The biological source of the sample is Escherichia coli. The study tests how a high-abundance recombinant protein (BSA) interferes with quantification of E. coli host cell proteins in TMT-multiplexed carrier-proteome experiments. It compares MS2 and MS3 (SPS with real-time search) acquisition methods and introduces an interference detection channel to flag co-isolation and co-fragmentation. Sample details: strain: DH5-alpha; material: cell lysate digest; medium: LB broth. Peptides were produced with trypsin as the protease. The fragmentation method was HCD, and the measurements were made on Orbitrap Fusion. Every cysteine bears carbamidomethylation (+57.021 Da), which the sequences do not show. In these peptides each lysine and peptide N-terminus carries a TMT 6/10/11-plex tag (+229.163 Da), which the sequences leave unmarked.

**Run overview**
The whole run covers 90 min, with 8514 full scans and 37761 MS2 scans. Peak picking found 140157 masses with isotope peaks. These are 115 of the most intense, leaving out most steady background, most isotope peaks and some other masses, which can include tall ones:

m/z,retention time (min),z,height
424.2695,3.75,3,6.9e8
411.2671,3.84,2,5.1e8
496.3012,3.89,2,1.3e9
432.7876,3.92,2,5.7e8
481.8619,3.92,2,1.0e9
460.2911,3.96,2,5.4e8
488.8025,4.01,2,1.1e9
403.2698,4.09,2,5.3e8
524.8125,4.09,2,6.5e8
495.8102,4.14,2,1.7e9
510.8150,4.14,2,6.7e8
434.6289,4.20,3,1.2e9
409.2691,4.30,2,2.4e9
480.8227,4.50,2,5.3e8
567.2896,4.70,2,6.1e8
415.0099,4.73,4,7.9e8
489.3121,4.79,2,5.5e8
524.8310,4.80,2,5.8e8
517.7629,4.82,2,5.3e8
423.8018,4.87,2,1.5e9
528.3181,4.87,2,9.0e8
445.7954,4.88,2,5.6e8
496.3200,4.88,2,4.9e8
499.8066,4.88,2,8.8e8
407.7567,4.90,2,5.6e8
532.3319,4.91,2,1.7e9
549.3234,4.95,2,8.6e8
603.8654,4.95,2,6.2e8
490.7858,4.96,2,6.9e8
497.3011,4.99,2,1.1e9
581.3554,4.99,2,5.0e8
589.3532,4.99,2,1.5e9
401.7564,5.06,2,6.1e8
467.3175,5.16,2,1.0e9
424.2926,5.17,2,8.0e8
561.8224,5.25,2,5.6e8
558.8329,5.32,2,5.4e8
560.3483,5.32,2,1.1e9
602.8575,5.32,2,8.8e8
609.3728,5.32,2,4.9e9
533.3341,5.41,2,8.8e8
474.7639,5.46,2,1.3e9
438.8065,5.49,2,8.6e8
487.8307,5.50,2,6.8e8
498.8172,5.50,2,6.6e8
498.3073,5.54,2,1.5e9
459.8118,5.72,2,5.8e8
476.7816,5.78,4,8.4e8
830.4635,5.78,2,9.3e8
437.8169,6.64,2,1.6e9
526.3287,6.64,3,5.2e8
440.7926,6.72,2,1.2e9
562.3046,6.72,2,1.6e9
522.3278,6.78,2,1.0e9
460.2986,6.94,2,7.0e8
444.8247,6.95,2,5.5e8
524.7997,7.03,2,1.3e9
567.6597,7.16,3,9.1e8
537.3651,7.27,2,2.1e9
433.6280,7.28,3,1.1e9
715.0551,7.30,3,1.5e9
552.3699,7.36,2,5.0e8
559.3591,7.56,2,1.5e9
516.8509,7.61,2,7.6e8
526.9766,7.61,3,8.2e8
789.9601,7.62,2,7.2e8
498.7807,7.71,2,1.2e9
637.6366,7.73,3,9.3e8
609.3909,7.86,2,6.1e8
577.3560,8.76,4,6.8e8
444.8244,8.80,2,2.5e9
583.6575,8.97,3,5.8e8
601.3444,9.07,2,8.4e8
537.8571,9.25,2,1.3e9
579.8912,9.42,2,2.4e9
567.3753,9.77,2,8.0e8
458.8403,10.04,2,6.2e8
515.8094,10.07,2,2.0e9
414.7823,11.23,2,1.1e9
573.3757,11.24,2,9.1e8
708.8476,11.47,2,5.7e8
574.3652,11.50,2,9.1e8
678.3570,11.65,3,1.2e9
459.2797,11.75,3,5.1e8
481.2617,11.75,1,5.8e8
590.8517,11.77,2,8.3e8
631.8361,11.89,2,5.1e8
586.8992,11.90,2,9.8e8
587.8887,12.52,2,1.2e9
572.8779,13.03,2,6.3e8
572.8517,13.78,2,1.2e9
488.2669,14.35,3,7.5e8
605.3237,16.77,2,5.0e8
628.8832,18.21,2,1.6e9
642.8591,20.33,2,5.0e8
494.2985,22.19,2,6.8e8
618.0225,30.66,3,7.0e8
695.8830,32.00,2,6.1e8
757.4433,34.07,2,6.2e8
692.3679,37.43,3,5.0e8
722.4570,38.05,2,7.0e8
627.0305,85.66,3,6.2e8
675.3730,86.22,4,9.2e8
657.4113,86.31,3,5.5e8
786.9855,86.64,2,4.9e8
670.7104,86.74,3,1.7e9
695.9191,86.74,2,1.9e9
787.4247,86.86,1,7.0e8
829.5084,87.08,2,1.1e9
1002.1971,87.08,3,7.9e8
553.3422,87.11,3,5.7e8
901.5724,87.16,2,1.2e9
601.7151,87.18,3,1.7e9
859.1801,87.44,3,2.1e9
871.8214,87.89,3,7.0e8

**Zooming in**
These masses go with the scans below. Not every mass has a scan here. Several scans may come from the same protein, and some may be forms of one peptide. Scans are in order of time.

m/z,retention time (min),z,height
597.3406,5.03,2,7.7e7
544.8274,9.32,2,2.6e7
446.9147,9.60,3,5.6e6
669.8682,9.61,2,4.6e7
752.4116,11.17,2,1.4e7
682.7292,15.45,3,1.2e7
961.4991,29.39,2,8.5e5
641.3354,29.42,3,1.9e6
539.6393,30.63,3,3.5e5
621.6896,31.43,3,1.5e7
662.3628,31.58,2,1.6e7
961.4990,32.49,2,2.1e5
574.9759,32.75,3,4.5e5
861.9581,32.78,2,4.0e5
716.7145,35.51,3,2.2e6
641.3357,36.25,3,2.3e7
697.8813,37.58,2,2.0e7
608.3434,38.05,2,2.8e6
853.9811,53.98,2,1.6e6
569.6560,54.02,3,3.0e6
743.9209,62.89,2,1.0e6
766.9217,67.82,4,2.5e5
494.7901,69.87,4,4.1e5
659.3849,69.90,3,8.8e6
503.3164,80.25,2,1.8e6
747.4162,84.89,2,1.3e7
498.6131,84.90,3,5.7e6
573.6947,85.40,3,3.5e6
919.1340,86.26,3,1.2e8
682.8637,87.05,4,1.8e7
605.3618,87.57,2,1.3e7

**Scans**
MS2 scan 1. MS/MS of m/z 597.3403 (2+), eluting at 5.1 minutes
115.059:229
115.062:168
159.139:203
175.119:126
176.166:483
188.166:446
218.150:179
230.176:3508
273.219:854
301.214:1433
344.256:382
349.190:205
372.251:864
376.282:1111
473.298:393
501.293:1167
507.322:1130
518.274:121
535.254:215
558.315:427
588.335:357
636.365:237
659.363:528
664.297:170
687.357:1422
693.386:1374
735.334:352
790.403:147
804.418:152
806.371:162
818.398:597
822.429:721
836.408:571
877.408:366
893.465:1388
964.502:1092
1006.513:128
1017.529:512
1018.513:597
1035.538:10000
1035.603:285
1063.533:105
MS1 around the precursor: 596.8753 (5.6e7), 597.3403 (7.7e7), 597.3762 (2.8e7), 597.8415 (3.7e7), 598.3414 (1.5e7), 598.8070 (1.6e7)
Potential peptides: no peptide assigned

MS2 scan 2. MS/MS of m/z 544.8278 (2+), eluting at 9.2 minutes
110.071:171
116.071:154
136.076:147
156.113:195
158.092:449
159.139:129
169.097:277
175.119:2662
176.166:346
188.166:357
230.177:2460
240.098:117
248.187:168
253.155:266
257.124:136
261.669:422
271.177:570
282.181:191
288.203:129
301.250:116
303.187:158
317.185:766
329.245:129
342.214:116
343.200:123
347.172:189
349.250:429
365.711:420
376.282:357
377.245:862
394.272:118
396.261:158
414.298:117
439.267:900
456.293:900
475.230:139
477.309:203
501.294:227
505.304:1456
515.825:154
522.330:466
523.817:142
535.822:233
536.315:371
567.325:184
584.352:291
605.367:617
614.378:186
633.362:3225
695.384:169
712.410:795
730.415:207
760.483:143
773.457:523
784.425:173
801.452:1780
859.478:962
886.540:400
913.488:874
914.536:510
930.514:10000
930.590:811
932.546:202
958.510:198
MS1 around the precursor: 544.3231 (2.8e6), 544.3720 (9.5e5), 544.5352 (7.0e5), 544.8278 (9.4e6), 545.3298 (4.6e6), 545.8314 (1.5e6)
Potential peptides:
#1 FQQPALR (confident)
Assigned peaks:
  158.092 y1-NH3
  169.097 internal PA
  175.119 y1
  257.124 internal QQ
  271.177 y2-NH3
  282.181 internal PAL
  288.203 y2
  342.214 y3-NH3
  349.250 a1
  377.245 b1
  439.267 y4-NH3
  456.293 y4
  477.309 a2
  505.304 b2
  535.822 prec-H2O++
  536.315 prec-NH3++
  567.325 y5-NH3
  584.352 y5
  605.367 a3
  633.362 b3
  695.384 y6-NH3
  712.410 y6
  730.415 b4
  773.457 a5
  784.425 b5-NH3
  801.452 b5
  886.540 a6
  914.536 b6

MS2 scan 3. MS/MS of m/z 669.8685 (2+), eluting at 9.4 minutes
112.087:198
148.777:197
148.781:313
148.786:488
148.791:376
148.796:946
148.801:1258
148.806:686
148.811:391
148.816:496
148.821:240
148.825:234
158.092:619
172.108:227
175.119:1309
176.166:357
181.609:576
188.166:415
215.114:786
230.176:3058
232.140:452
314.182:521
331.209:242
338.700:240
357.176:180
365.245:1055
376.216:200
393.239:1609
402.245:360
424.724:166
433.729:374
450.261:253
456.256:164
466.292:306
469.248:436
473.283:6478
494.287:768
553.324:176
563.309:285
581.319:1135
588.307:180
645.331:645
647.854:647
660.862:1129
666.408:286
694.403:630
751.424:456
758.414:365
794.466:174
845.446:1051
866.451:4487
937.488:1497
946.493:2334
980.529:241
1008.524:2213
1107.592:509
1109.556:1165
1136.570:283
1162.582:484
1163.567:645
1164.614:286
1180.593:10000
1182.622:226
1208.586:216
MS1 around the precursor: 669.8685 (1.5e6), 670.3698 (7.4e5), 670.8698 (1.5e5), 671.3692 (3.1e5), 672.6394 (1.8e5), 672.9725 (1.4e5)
Potential peptides:
#1 YTSLGDAAVGR (confident)
Assigned peaks:
  112.087 Imm-R-NH3
  158.092 y1-NH3
  175.119 y1
  215.114 y2-NH3
  232.140 y2
  314.182 y3-NH3
  331.209 y3
  357.176 internal LGDA
  365.245 a1
  393.239 b1
  402.245 y4
  456.256 y5-NH3
  466.292 a2
  473.283 y5
  494.287 b2
  553.324 a3
  563.309 b3-H2O
  581.319 b3
  588.307 y6
  645.331 y7
  660.862 prec-H2O++
  666.408 a4
  694.403 b4
  751.424 b5
  758.414 y8
  845.446 y9
  866.451 b6
  937.488 b7
  946.493 y10
  980.529 a8
  1008.524 b8
  1107.592 b9
  1164.614 b10

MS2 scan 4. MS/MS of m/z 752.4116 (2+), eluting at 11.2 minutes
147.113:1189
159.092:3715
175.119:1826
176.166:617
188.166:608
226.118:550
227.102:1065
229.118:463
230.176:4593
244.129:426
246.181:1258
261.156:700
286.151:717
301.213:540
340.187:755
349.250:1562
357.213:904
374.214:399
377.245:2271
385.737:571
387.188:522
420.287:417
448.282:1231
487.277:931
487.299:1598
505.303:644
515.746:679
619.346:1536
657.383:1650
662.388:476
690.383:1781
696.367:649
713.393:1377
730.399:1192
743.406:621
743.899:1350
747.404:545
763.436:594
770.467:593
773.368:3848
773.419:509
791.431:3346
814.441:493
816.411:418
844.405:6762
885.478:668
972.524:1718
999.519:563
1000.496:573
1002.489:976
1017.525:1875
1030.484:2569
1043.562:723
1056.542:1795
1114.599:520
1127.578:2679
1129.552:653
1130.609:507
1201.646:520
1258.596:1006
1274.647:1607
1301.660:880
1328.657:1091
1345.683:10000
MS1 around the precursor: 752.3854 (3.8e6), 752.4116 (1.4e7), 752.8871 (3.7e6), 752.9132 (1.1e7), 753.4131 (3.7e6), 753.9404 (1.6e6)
Potential peptides:
#1 FAGNATPELAQR (confident)
Assigned peaks:
  175.119 y1
  286.151 y2-NH3
  340.187 internal PEL
  349.250 a1
  374.214 y3
  377.245 b1
  420.287 a2
  448.282 b2
  487.299 y4
  505.303 b3
  619.346 b4
  662.388 a5
  690.383 b5
  696.367 y6-NH3
  713.393 y6
  743.406 prec-H2O++
  743.899 prec-NH3++
  763.436 a6
  773.419 b6-H2O
  791.431 b6
  814.441 y7
  885.478 y8
  999.519 y9
  1000.496 b8-NH3
  1017.525 b8
  1056.542 y10
  1127.578 y11
  1130.609 b9
  1201.646 b10

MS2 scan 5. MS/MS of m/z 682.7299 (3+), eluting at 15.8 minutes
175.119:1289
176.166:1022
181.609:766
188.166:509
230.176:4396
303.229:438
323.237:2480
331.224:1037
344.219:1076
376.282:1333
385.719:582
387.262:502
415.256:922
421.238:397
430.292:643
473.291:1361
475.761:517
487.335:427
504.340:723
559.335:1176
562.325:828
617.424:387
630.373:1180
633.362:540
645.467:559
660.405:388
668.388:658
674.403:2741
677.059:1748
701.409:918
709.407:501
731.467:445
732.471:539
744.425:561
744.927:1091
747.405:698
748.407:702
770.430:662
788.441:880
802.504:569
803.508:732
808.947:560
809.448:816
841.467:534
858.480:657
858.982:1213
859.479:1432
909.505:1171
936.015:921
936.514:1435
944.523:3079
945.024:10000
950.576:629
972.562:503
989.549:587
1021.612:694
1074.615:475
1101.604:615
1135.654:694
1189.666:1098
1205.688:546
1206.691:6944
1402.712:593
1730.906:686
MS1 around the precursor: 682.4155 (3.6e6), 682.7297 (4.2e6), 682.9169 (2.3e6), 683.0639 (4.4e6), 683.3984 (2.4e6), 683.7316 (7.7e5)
Potential peptides:
#1 TVEAASALEQGDLKR (confident)
Assigned peaks:
  175.119 y1
  303.229 a1
  323.237 y3++
  331.224 b1
  430.292 b2
  473.291 y6++
  559.335 b3
  630.373 b4
  645.467 y3
  677.059 prec-NH3+++
  701.409 b5
  744.425 y12++
  770.430 b6-H2O
  788.441 b6
  808.947 y13++
  809.448 y13++ isotope
  841.467 b7-H2O
  858.480 y14++
  858.982 y14++ isotope
  859.479 b7
  972.562 b8
  1074.615 y7
  1101.604 b9
Further peaks fit a co-eluting peptide: NAFANLQK (2+), giving b2 415.256, y2 504.340, b3 562.325, y3 617.424, b4 633.362, y4 731.467, b5 747.405, y5 802.504

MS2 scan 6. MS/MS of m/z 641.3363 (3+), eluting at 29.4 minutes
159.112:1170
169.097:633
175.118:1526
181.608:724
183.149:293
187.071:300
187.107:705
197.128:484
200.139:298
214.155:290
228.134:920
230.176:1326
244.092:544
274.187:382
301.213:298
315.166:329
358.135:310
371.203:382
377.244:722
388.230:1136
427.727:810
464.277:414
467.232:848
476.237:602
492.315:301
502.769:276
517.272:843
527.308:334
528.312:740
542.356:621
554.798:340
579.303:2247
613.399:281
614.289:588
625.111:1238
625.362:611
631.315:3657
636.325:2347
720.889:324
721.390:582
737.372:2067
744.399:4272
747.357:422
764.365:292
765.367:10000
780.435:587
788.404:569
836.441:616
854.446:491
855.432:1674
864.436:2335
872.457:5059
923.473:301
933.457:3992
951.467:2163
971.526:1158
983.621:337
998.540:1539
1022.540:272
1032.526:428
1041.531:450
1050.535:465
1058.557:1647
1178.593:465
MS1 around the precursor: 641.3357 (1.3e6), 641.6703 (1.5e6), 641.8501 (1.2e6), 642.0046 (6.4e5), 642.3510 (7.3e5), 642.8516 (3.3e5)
Potential peptides:
#1 FSDGEVSVQINENVR (confident)
Assigned peaks:
  159.112 internal VS-CO
  169.097 internal VS-H2O
  175.118 y1
  187.071 internal GE
  187.107 internal VS
  200.139 internal VQ-CO
  228.134 internal VQ
  244.092 internal NE
  274.187 y2
  315.166 internal SVQ
  358.135 internal NEN
  371.203 y3-NH3
  377.244 b1
  388.230 y3
  427.727 y7-H2O++
  464.277 b2
  517.272 y4
  579.303 b3
  614.289 y5-NH3
  631.315 y5
  636.325 b4
  737.372 a5
  744.399 y6
  747.357 b5-H2O
  764.365 y14-H2O++
  765.367 b5
  836.441 a6
  854.446 y7-H2O
  855.432 y7-NH3
  864.436 b6
  872.457 y7
  923.473 a7
  933.457 b7-H2O
  951.467 b7
  971.526 y8
  1022.540 a8
  1032.526 b8-H2O
  1041.531 y9-NH3
  1050.535 b8
  1058.557 y9
  1178.593 b9

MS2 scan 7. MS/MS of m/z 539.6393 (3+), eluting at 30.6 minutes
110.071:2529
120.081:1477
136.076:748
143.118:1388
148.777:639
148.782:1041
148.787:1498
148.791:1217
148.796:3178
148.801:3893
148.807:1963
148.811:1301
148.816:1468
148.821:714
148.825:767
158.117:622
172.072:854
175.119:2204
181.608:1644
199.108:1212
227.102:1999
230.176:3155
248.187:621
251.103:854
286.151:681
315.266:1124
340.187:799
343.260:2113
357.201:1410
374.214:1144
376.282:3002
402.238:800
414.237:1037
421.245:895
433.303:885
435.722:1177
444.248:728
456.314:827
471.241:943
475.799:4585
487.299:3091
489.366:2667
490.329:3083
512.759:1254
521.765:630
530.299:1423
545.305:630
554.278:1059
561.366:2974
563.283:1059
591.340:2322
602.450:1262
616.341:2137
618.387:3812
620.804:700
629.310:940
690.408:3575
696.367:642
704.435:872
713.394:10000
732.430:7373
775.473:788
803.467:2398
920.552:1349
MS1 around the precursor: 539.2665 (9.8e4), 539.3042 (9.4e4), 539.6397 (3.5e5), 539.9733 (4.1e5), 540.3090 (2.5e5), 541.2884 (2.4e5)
Compared with scan 4, this peptide measures about 113.09 Da heavier. The peaks in common include that scan's y1, y3, y4 and y6. Shifted by that mass: scan 4's b1 to 490.329 (b2 here), b2 to 561.366 (b3 here), b3 to 618.387 (b4 here), b4 to 732.430 (b5 here), b5 to 803.467 (b6 here).
Potential peptides:
#1 LFAGNATPELAQR (confident)
Assigned peaks:
  120.081 Imm-F
  172.072 internal GN
  175.119 y1
  199.108 internal TP
  227.102 internal PE
  286.151 y2-NH3
  315.266 a1
  340.187 internal PEL
  343.260 b1
  357.201 y6++
  374.214 y3
  487.299 y4
  490.329 b2
  561.366 b3
  616.341 y5
  618.387 b4
  629.310 y12-NH3++
  696.367 y6-NH3
  704.435 a5
  713.394 y6
  732.430 b5
  775.473 a6
  803.467 b6

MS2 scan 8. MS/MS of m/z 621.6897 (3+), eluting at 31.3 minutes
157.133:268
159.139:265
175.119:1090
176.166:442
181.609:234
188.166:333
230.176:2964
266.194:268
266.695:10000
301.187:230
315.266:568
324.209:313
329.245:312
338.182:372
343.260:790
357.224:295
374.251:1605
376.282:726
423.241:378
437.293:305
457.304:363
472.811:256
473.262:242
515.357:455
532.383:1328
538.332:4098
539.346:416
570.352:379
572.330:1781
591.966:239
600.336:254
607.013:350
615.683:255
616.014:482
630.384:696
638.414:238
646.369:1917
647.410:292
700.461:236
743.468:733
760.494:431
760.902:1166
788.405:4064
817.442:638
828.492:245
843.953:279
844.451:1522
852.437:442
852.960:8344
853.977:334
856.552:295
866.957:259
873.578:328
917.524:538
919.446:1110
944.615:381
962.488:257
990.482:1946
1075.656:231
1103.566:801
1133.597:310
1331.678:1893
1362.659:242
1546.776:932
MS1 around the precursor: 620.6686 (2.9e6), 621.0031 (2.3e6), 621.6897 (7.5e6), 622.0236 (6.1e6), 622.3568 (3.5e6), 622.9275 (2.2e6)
Potential peptides:
#1 LNDTDMAIIDKR (confident)
Assigned peaks:
  175.119 y1
  266.695 y2++
  315.266 a1
  324.209 y3++
  343.260 b1
  437.293 y5++
  457.304 b2
  472.811 y6++
  515.357 y2-NH3
  532.383 y2
  538.332 y7++
  572.330 b3
  615.683 prec-H2O+++
  616.014 prec-NH3+++
  630.384 y3-NH3
  646.369 y9++
  647.410 y3
  743.468 y4-NH3
  760.494 y4
  760.902 y11++
  788.405 b5
  856.552 y5-NH3
  873.578 y5
  919.446 b6
  944.615 y6
  962.488 a7
  990.482 b7
  1075.656 y7
  1103.566 b8
  1331.678 b10

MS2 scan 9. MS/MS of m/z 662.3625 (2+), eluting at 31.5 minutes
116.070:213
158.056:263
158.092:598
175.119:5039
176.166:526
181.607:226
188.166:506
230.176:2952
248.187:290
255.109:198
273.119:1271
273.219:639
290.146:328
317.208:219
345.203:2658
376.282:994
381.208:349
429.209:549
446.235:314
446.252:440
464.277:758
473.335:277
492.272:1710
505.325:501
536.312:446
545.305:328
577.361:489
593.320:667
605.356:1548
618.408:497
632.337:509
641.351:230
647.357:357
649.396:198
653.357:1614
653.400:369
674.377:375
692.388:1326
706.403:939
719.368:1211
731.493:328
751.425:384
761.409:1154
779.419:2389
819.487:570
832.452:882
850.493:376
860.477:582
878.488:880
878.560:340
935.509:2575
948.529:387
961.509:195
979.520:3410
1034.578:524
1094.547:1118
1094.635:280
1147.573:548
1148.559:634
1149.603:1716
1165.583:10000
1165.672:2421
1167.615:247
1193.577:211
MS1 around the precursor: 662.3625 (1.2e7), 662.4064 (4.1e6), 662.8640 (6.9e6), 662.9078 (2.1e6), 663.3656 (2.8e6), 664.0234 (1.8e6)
Potential peptides:
#1 DFLSSVGVDR (confident)
Assigned peaks:
  158.092 y1-NH3
  175.119 y1
  273.119 y2-NH3
  290.146 y2
  317.208 a1
  345.203 b1
  429.209 y4-NH3
  446.235 y4
  464.277 a2
  492.272 b2
  545.305 y5
  577.361 a3
  605.356 b3
  632.337 y6
  653.357 prec-H2O++
  674.377 b4-H2O
  692.388 b4
  719.368 y7
  751.425 a5
  761.409 b5-H2O
  779.419 b5
  832.452 y8
  850.493 a6
  860.477 b6-H2O
  878.488 b6
  935.509 b7
  961.509 y9-H2O
  979.520 y9
  1034.578 b8
  1149.603 b9

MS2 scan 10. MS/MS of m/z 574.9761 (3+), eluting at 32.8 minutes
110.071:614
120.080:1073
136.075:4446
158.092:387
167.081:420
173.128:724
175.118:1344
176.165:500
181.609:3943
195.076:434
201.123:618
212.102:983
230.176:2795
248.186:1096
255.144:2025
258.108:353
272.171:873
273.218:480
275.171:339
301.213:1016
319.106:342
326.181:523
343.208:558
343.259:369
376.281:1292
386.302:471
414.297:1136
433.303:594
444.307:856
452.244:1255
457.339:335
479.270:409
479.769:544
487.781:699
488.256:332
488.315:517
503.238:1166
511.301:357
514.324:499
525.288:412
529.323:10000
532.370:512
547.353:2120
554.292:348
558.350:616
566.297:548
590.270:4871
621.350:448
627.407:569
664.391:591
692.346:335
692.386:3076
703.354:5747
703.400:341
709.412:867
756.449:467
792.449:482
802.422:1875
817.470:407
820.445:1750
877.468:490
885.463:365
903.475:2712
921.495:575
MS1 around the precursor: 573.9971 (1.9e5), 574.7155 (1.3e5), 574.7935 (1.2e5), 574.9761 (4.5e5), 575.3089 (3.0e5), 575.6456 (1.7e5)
Potential peptides:
#1 AIDYQTVISCAPR (confident)
Assigned peaks:
  136.075 Imm-Y
  158.092 y1-NH3
  173.128 internal TV-CO
  175.118 y1
  201.123 internal TV
  255.144 y2-NH3
  272.171 y2
  273.218 a1
  301.213 b1
  319.106 internal SCA
  326.181 y3-NH3
  343.208 y3
  386.302 a2
  414.297 b2
  452.244 y8++
  503.238 y4
  511.301 b3-H2O
  529.323 b3
  590.270 y5
  664.391 a4
  692.386 b4
  703.354 y6
  792.449 a5
  802.422 y7
  820.445 b5
  885.463 y8-H2O
  903.475 y8
  921.495 b6

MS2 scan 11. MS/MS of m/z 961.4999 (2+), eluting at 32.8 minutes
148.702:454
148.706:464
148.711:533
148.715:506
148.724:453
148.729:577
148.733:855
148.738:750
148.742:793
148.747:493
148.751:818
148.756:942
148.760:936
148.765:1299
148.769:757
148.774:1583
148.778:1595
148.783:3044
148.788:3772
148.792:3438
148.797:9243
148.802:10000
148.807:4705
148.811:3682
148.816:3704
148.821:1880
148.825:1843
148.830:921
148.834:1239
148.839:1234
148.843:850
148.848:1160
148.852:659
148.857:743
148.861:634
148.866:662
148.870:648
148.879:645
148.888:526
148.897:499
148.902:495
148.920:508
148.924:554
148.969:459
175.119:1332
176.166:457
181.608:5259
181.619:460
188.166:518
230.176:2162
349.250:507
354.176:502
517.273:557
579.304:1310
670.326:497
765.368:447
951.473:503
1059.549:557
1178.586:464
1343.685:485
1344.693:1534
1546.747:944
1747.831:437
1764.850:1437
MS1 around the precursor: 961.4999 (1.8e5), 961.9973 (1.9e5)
The same neutral mass as scan 6, in a different charge state, but 3 min later. The peaks in common include scan 6's b3, b5, b7, b9, y1 and y4.
Potential peptides:
#1 FSDGEVSVQINENVR (probable)
Assigned peaks:
  175.119 y1
  349.250 a1
  517.273 y4
  579.304 b3
  765.368 b5
  951.473 b7
  1178.586 b9
  1343.685 y12

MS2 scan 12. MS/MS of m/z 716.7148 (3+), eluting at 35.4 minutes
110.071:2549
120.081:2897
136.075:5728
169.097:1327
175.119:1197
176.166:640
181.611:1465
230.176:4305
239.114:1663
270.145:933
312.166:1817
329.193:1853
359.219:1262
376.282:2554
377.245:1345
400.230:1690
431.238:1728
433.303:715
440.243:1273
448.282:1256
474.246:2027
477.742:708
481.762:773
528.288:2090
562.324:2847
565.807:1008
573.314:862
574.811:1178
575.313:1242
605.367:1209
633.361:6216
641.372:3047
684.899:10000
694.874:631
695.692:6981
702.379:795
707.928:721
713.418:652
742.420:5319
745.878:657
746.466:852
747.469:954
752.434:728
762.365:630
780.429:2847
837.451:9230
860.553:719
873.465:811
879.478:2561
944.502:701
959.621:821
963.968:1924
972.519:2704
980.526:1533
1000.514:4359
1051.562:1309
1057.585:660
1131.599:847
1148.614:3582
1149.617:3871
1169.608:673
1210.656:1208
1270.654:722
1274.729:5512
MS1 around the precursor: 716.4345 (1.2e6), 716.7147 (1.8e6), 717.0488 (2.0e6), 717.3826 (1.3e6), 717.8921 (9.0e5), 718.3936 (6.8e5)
Potential peptides:
#1 FANAFGYPATHTIQAPGR (confident)
Assigned peaks:
  110.071 Imm-H
  120.081 Imm-F
  136.075 Imm-Y
  169.097 internal PA
  175.119 y1
  239.114 internal TH
  270.145 internal PAT
  312.166 y3-NH3
  329.193 y3
  400.230 y4
  431.238 y8-H2O++
  440.243 y8++
  481.762 y9-H2O++
  528.288 y5
  565.807 y11-H2O++
  574.811 y11++
  575.313 y11++ isotope
  633.361 b4
  641.372 y6
  742.420 y7
  780.429 b5
  837.451 b6
  879.478 y8
  972.519 a7
  980.526 y9
  1000.514 b7
  1051.562 y10
  1131.599 y11-NH3
  1148.614 y11
  1149.617 y11 isotope

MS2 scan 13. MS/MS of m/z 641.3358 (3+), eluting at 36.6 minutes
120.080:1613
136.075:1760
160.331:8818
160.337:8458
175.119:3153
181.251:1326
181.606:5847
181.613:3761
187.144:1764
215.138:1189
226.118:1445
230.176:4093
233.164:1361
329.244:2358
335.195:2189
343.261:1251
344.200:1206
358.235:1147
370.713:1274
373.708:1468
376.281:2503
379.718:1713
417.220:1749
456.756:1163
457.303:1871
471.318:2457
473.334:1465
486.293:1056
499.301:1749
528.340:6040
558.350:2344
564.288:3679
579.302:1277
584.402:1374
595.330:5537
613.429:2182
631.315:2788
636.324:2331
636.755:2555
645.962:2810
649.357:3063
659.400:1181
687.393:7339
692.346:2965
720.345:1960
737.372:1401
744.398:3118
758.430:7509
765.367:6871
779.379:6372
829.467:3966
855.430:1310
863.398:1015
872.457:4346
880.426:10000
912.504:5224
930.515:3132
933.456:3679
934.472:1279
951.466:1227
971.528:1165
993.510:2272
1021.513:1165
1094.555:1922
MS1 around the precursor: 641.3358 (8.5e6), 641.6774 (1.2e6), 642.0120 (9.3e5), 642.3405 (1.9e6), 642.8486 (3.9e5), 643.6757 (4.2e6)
The same neutral mass as scan 11, in a different charge state, but 4 min later. Shared peaks include scan 11's b3, b5, b7 and y1.
Potential peptides:
#1 FSDGEVSVQINENVR (confident)
Assigned peaks:
  120.080 Imm-F
  175.119 y1
  579.302 b3
  631.315 y5
  636.324 b4
  737.372 a5
  744.398 y6
  765.367 b5
  855.430 y7-NH3
  872.457 y7
  933.456 b7-H2O
  951.466 b7
  971.528 y8

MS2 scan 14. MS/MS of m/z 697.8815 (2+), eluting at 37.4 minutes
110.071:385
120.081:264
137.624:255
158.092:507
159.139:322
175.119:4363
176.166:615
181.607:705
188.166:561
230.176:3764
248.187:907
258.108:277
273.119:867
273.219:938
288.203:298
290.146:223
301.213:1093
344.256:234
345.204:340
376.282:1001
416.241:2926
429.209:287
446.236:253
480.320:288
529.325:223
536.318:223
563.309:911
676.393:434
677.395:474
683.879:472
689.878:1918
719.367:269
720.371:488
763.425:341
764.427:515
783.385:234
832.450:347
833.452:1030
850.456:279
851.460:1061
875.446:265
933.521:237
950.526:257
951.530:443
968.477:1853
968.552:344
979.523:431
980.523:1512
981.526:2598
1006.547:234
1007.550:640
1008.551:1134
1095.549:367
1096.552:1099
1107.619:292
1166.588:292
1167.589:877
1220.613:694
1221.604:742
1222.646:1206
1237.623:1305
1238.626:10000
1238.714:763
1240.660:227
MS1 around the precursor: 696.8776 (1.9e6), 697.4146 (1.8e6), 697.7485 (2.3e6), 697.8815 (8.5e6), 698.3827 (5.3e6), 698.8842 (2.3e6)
Relative to scan 9, the neutral mass is about 71.04 Da heavier. Recurring here: scan 9's y1, y2, y4, y7, y8 and y9. Moved by the same mass: that scan's b1 to 416.241 (b2 here), b2 to 563.309 (b3 here), b3 to 676.393 (b4 here), b4 to 763.425 (b5 here), b5 to 850.456 (b6 here).
Potential peptides:
#1 ADFLSSVGVDR (confident)
Assigned peaks:
  120.081 Imm-F
  158.092 y1-NH3
  175.119 y1
  273.119 y2-NH3
  290.146 y2
  416.241 b2
  429.209 y4-NH3
  446.236 y4
  563.309 b3
  676.393 b4
  719.367 y7
  763.425 b5
  832.450 y8
  850.456 b6
  979.523 y9
  1006.547 b8
  1220.613 b10

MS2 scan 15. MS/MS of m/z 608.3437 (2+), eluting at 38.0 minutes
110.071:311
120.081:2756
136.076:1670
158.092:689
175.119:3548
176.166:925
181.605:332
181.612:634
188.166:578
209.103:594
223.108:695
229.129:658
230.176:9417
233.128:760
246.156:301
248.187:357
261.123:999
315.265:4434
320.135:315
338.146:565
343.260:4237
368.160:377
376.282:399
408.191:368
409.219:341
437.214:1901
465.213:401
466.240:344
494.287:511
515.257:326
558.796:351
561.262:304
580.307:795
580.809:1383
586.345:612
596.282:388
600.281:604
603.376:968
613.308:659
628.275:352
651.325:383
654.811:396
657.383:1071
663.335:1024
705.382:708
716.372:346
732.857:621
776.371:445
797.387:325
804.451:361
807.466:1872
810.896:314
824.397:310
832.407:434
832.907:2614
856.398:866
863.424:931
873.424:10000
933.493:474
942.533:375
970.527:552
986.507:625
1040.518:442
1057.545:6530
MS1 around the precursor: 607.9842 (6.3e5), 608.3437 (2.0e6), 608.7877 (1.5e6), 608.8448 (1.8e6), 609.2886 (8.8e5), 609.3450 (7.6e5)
Potential peptides:
#1 IPYFGYAR (confident)
Assigned peaks:
  120.081 Imm-F
  136.076 Imm-Y
  158.092 y1-NH3
  175.119 y1
  229.129 y2-NH3
  233.128 internal PY-CO
  246.156 y2
  261.123 internal PY
  368.160 internal YFG
  408.191 internal PYF
  409.219 y3
  437.214 y7++
  465.213 internal PYFG
  466.240 y4
  596.282 y5-NH3
  613.308 y5
  628.275 internal PYFGY
  776.371 y6
  807.466 b5
  856.398 y7-NH3
  873.424 y7
  942.533 a6
  970.527 b6

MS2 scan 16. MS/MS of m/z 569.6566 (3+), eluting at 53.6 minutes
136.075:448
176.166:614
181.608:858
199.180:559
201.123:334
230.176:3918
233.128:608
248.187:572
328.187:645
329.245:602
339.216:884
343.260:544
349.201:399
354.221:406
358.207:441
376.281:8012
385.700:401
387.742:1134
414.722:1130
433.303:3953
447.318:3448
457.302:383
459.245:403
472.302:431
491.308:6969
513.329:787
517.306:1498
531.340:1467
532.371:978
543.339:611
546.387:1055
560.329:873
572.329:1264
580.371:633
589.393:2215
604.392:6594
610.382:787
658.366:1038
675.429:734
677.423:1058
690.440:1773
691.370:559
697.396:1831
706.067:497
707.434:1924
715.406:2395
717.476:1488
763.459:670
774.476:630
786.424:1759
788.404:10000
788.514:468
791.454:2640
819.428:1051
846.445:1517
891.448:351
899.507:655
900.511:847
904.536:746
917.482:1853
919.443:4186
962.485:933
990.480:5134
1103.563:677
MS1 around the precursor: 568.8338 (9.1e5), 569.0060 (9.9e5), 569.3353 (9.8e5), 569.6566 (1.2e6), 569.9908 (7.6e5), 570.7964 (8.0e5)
Compared with scan 8, this peptide measures about 156.10 Da lighter. Shared peaks include scan 8's b1, b2, b3, b5, b6, b7 and b8. Shifted by that mass: that scan's y2 to 376.281 (y1 here), y3 to 491.308 (y2 here), y4 to 604.392 (y3 here), y5 to 717.476 (y4 here), y6 to 788.514 (y5 here).
Potential peptides:
#1 LNDTDMAIIDK (confident)
Assigned peaks:
  343.260 b1
  376.281 y1
  457.302 b2
  491.308 y2
  572.329 b3
  604.392 y3
  717.476 y4
  788.404 b5
  788.514 y5
  891.448 a6
  919.443 b6
  962.485 a7
  990.480 b7
  1103.563 b8

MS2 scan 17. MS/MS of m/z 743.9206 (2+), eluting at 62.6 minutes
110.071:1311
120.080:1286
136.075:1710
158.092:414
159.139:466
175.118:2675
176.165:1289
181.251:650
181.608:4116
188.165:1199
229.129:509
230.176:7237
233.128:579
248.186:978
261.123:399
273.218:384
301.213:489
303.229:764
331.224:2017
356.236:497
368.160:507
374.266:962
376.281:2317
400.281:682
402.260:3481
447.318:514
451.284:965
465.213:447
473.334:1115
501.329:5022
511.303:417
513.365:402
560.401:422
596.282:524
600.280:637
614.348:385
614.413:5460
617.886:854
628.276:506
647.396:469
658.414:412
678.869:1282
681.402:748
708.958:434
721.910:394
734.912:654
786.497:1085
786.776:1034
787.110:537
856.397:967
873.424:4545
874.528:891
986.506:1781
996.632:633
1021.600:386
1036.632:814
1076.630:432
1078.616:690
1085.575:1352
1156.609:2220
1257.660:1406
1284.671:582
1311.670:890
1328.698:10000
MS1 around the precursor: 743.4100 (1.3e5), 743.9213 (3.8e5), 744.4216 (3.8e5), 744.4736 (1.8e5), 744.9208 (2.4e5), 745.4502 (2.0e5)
Relative to scan 15, this peptide measures about 271.15 Da heavier. The peaks in common include that scan's y1 and y7. Shifted by that mass: scan 15's b5 to 1078.616 (b8 here).
Potential peptides:
#1 TAVIPYFGYAR (confident)
Assigned peaks:
  120.080 Imm-F
  136.075 Imm-Y
  158.092 y1-NH3
  175.118 y1
  229.129 y2-NH3
  233.128 internal PY-CO
  261.123 internal PY
  303.229 a1
  331.224 b1
  368.160 internal YFG
  374.266 a2
  402.260 b2
  465.213 internal PYFG
  473.334 a3
  501.329 b3
  596.282 y5-NH3
  614.413 b4
  628.276 internal PYFGY
  734.912 prec-H2O++
  856.397 y7-NH3
  873.424 y7
  874.528 b6
  986.506 y8
  1021.600 b7
  1078.616 b8
  1085.575 y9
  1156.609 y10

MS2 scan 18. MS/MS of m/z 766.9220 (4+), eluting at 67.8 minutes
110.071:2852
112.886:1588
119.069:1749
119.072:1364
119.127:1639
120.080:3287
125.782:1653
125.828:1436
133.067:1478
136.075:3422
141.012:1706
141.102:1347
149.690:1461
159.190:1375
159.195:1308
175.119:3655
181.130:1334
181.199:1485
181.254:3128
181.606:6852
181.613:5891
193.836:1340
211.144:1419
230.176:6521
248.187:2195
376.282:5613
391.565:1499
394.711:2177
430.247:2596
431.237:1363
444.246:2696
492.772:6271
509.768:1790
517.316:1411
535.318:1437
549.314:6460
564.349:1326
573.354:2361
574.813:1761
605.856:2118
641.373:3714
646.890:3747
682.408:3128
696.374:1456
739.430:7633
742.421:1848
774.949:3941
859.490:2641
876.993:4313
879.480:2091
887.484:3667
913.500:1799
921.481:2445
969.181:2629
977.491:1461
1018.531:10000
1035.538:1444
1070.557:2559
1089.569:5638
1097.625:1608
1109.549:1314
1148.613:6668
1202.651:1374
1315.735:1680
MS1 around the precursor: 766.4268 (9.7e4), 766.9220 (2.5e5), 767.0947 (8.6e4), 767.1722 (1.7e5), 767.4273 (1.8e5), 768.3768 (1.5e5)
Potential peptides:
#1 EKTQSLFANAFGYPATHTIQAPGR at M+1 (probable)
Assigned peaks:
  110.071 Imm-H
  120.080 Imm-F
  136.075 Imm-Y
  175.119 y1
  431.237 y8-H2O++
  564.349 b6-H2O++
  573.354 b6++
  574.813 y11++
  641.373 y6
  646.890 b7++
  682.408 b8++
  739.430 b9++
  742.421 y7
  774.949 b10++
  876.993 b12++
  879.480 y8
  1148.613 y11

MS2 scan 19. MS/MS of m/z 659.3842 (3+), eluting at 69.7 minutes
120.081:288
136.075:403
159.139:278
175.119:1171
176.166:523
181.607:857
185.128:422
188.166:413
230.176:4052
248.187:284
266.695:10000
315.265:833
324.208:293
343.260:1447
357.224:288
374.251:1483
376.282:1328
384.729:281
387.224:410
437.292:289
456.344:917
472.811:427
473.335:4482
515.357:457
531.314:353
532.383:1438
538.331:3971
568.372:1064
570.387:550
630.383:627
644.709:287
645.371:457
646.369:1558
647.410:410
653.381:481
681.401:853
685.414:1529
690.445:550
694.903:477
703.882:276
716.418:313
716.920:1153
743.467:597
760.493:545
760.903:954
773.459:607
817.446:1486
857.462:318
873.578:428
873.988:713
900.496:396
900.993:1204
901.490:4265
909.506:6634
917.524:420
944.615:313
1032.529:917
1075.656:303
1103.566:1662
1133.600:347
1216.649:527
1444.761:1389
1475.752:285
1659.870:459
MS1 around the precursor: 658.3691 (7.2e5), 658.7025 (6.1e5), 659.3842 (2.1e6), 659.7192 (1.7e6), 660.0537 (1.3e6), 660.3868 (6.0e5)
Compared with scan 8, the neutral mass is about 113.08 Da heavier. The peaks in common include that scan's y5, y5++, y6, y6++, y7, y7++, y9++ and y11++. Shifted by that mass: that scan's b2 to 570.387 (b3 here), b3 to 685.414 (b4 here), b5 to 901.490 (b6 here), b6 to 1032.529 (b7 here), b7 to 1103.566 (b8 here).
Potential peptides:
#1 LLNDTDMAIIDKR (confident)
Assigned peaks:
  175.119 y1
  185.128 internal AI
  266.695 y2++
  315.265 a1
  324.208 y3++
  343.260 b1
  437.292 y5++
  456.344 b2
  472.811 y6++
  515.357 y2-NH3
  532.383 y2
  538.331 y7++
  570.387 b3
  630.383 y3-NH3
  646.369 y9++
  647.410 y3
  653.381 prec-H2O+++
  685.414 b4
  703.882 y10++
  743.467 y4-NH3
  760.493 y4
  760.903 y11++
  817.446 y12++
  873.578 y5
  901.490 b6
  944.615 y6
  1032.529 b7
  1075.656 y7
  1103.566 b8
  1216.649 b9
  1444.761 b11

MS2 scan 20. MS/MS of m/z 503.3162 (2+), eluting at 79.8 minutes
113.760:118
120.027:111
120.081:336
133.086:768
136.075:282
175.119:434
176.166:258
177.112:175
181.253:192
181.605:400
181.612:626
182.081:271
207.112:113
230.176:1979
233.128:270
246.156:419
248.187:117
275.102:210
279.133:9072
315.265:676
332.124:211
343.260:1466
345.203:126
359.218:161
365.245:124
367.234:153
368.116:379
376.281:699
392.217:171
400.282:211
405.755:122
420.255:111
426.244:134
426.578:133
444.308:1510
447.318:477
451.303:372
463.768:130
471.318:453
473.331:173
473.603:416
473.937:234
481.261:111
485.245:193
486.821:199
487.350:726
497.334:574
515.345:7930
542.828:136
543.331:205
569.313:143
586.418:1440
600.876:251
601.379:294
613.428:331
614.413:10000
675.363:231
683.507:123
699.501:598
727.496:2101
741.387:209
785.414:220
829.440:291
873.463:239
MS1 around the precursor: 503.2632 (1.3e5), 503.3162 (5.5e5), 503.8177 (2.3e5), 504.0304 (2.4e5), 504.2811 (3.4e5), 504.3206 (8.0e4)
Potential peptides:
#1 ITAVIPY (probable)
Assigned peaks:
  136.075 Imm-Y
  182.081 y1
  279.133 y2
  315.265 a1
  343.260 b1
  392.217 y3
  444.308 b2
  487.350 a3
  497.334 b3-H2O
  515.345 b3
  586.418 a4
  614.413 b4
  699.501 a5
  727.496 b5

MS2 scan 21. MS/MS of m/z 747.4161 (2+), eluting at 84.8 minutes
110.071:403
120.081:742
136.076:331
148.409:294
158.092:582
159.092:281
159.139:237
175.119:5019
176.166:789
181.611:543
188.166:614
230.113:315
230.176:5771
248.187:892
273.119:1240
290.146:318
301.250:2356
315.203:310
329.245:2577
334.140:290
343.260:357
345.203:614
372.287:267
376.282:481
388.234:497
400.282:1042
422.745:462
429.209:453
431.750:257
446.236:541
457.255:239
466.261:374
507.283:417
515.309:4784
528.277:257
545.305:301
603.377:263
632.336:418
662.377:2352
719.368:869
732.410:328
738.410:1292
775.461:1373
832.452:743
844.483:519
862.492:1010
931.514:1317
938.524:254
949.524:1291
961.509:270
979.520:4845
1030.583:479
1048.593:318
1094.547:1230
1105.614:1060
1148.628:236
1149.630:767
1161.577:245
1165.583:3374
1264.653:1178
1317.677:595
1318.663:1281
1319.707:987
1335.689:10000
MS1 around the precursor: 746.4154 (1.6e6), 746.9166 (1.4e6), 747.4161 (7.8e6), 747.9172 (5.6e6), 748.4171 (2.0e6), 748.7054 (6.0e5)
Against scan 14, the neutral mass is about 99.07 Da heavier. The peaks in common include scan 14's y1, y2, y4, y7, y8 and y9. Moved by the same mass: that scan's b2 to 515.309 (b3 here), b3 to 662.377 (b4 here), b4 to 775.461 (b5 here), b5 to 862.492 (b6 here), b6 to 949.524 (b7 here).
Potential peptides:
#1 VADFLSSVGVDR (confident)
Assigned peaks:
  120.081 Imm-F
  158.092 y1-NH3
  175.119 y1
  273.119 y2-NH3
  290.146 y2
  329.245 b1
  334.140 internal ADF
  372.287 a2
  400.282 b2
  429.209 y4-NH3
  446.236 y4
  515.309 b3
  528.277 y5-NH3
  545.305 y5
  632.336 y6
  662.377 b4
  719.368 y7
  738.410 prec-H2O++
  775.461 b5
  832.452 y8
  844.483 b6-H2O
  862.492 b6
  931.514 b7-H2O
  949.524 b7
  961.509 y9-H2O
  979.520 y9
  1030.583 b8-H2O
  1048.593 b8
  1094.547 y10
  1105.614 b9
  1165.583 y11
  1319.707 b11

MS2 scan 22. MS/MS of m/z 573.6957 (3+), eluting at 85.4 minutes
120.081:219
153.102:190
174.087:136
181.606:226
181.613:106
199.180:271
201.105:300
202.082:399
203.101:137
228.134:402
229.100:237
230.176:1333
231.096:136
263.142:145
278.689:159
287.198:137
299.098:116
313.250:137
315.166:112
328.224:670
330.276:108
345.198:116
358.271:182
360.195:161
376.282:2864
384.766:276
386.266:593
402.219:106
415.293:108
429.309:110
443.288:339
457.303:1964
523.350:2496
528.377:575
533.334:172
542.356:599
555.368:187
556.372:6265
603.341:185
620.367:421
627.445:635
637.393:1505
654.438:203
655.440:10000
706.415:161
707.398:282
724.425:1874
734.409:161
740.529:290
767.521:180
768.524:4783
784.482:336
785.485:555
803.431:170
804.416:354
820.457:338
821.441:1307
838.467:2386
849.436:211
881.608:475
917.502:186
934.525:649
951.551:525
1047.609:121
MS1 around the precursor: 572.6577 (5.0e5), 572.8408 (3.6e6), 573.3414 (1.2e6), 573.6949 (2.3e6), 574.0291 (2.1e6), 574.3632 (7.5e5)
Potential peptides:
#1 GVAVVIINSNFK (confident)
Assigned peaks:
  120.081 Imm-F
  174.087 internal NS-CO
  202.082 internal NS
  228.134 internal IN
  287.198 b1
  358.271 a2
  376.282 y1
  386.266 b2
  429.309 a3
  457.303 b3
  523.350 y2
  528.377 a4
  556.372 b4
  620.367 y3-NH3
  627.445 a5
  637.393 y3
  655.440 b5
  706.415 y4-H2O
  707.398 y4-NH3
  724.425 y4
  740.529 a6
  768.524 b6
  820.457 y5-H2O
  821.441 y5-NH3
  838.467 y5
  881.608 b7
  934.525 y6-NH3
  951.551 y6
  1047.609 y7-NH3

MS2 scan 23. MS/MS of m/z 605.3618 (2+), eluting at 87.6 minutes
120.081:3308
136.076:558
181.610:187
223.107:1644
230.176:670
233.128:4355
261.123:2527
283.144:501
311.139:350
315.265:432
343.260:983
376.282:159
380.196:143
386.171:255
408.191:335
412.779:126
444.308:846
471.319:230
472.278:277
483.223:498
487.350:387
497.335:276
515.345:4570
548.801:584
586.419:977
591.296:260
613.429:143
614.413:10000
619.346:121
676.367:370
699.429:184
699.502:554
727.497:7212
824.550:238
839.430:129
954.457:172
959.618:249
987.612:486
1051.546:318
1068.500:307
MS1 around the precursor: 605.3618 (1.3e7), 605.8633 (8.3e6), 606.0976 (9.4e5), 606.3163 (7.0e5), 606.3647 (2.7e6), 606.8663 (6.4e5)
Against scan 20, this peptide measures about 204.09 Da heavier. Recurring here: scan 20's b1, b2, b3, b4 and b5. Moved by the same mass: scan 20's y1 to 386.171 (y3 here), y2 to 483.223 (y4 here).
Potential peptides:
#1 ITAVIPYFG (confident)
Assigned peaks:
  120.081 Imm-F
  136.076 Imm-Y
  223.107 y2
  233.128 internal PY-CO
  261.123 internal PY
  283.144 internal YF-CO
  311.139 internal YF
  315.265 a1
  343.260 b1
  386.171 y3
  408.191 internal PYF
  444.308 b2
  483.223 y4
  487.350 a3
  497.335 b3-H2O
  515.345 b3
  586.419 a4
  614.413 b4
  699.502 a5
  727.497 b5
  824.550 b6
  959.618 a7
  987.612 b7

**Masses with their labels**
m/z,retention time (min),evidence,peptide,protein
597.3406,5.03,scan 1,unlabelled,-
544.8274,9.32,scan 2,FQQPALR,galK
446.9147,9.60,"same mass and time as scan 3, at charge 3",YTSLGDAAVGR,prs
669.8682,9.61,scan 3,YTSLGDAAVGR,prs
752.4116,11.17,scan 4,FAGNATPELAQR,prs
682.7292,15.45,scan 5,TVEAASALEQGDLKR,galK
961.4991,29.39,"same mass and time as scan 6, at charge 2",FSDGEVSVQINENVR,prs
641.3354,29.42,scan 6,FSDGEVSVQINENVR,prs
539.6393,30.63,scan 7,LFAGNATPELAQR,prs
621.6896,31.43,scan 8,LNDTDMAIIDKR,prs
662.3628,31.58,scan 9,DFLSSVGVDR,prs
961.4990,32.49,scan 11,FSDGEVSVQINENVR,prs
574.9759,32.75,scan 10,AIDYQTVISCAPR,galK
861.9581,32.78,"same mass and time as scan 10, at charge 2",AIDYQTVISCAPR,galK
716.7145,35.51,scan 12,FANAFGYPATHTIQAPGR,galK
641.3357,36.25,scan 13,FSDGEVSVQINENVR,prs
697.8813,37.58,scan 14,ADFLSSVGVDR,prs
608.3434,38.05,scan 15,IPYFGYAR,prs
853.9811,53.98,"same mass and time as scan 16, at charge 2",LNDTDMAIIDK,prs
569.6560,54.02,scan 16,LNDTDMAIIDK,prs
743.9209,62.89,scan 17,TAVIPYFGYAR,prs
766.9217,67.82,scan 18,EKTQSLFANAFGYPATHTIQAPGR at M+1,galK
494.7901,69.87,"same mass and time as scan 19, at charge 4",LLNDTDMAIIDKR,prs
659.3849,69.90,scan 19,LLNDTDMAIIDKR,prs
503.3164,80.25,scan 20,ITAVIPY,prs
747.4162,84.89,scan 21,VADFLSSVGVDR,prs
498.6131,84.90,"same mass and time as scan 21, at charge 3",VADFLSSVGVDR,prs
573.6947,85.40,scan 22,GVAVVIINSNFK,galK
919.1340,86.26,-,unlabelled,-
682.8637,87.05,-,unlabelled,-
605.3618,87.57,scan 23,ITAVIPYFG,prs

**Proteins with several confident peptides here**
- Scans 2, 5, 10, 12, 18 and 22: 6 peptides of Galactokinase (galK, P0A6T4). These scans cover residues 5-28, 47-59, 204-215, 237-243 and 275-289 of its 382 residues.
- Scans 3, 4, 6, 7, 8, 9, 11, 13, 14, 15, 16, 17, 19, 20, 21 and 23: 14 peptides of Ribose-phosphate pyrophosphokinase (prs, P0A719). These scans cover residues 6-18, 24-49, 85-96, 113-124 and 183-195 of its 315 residues.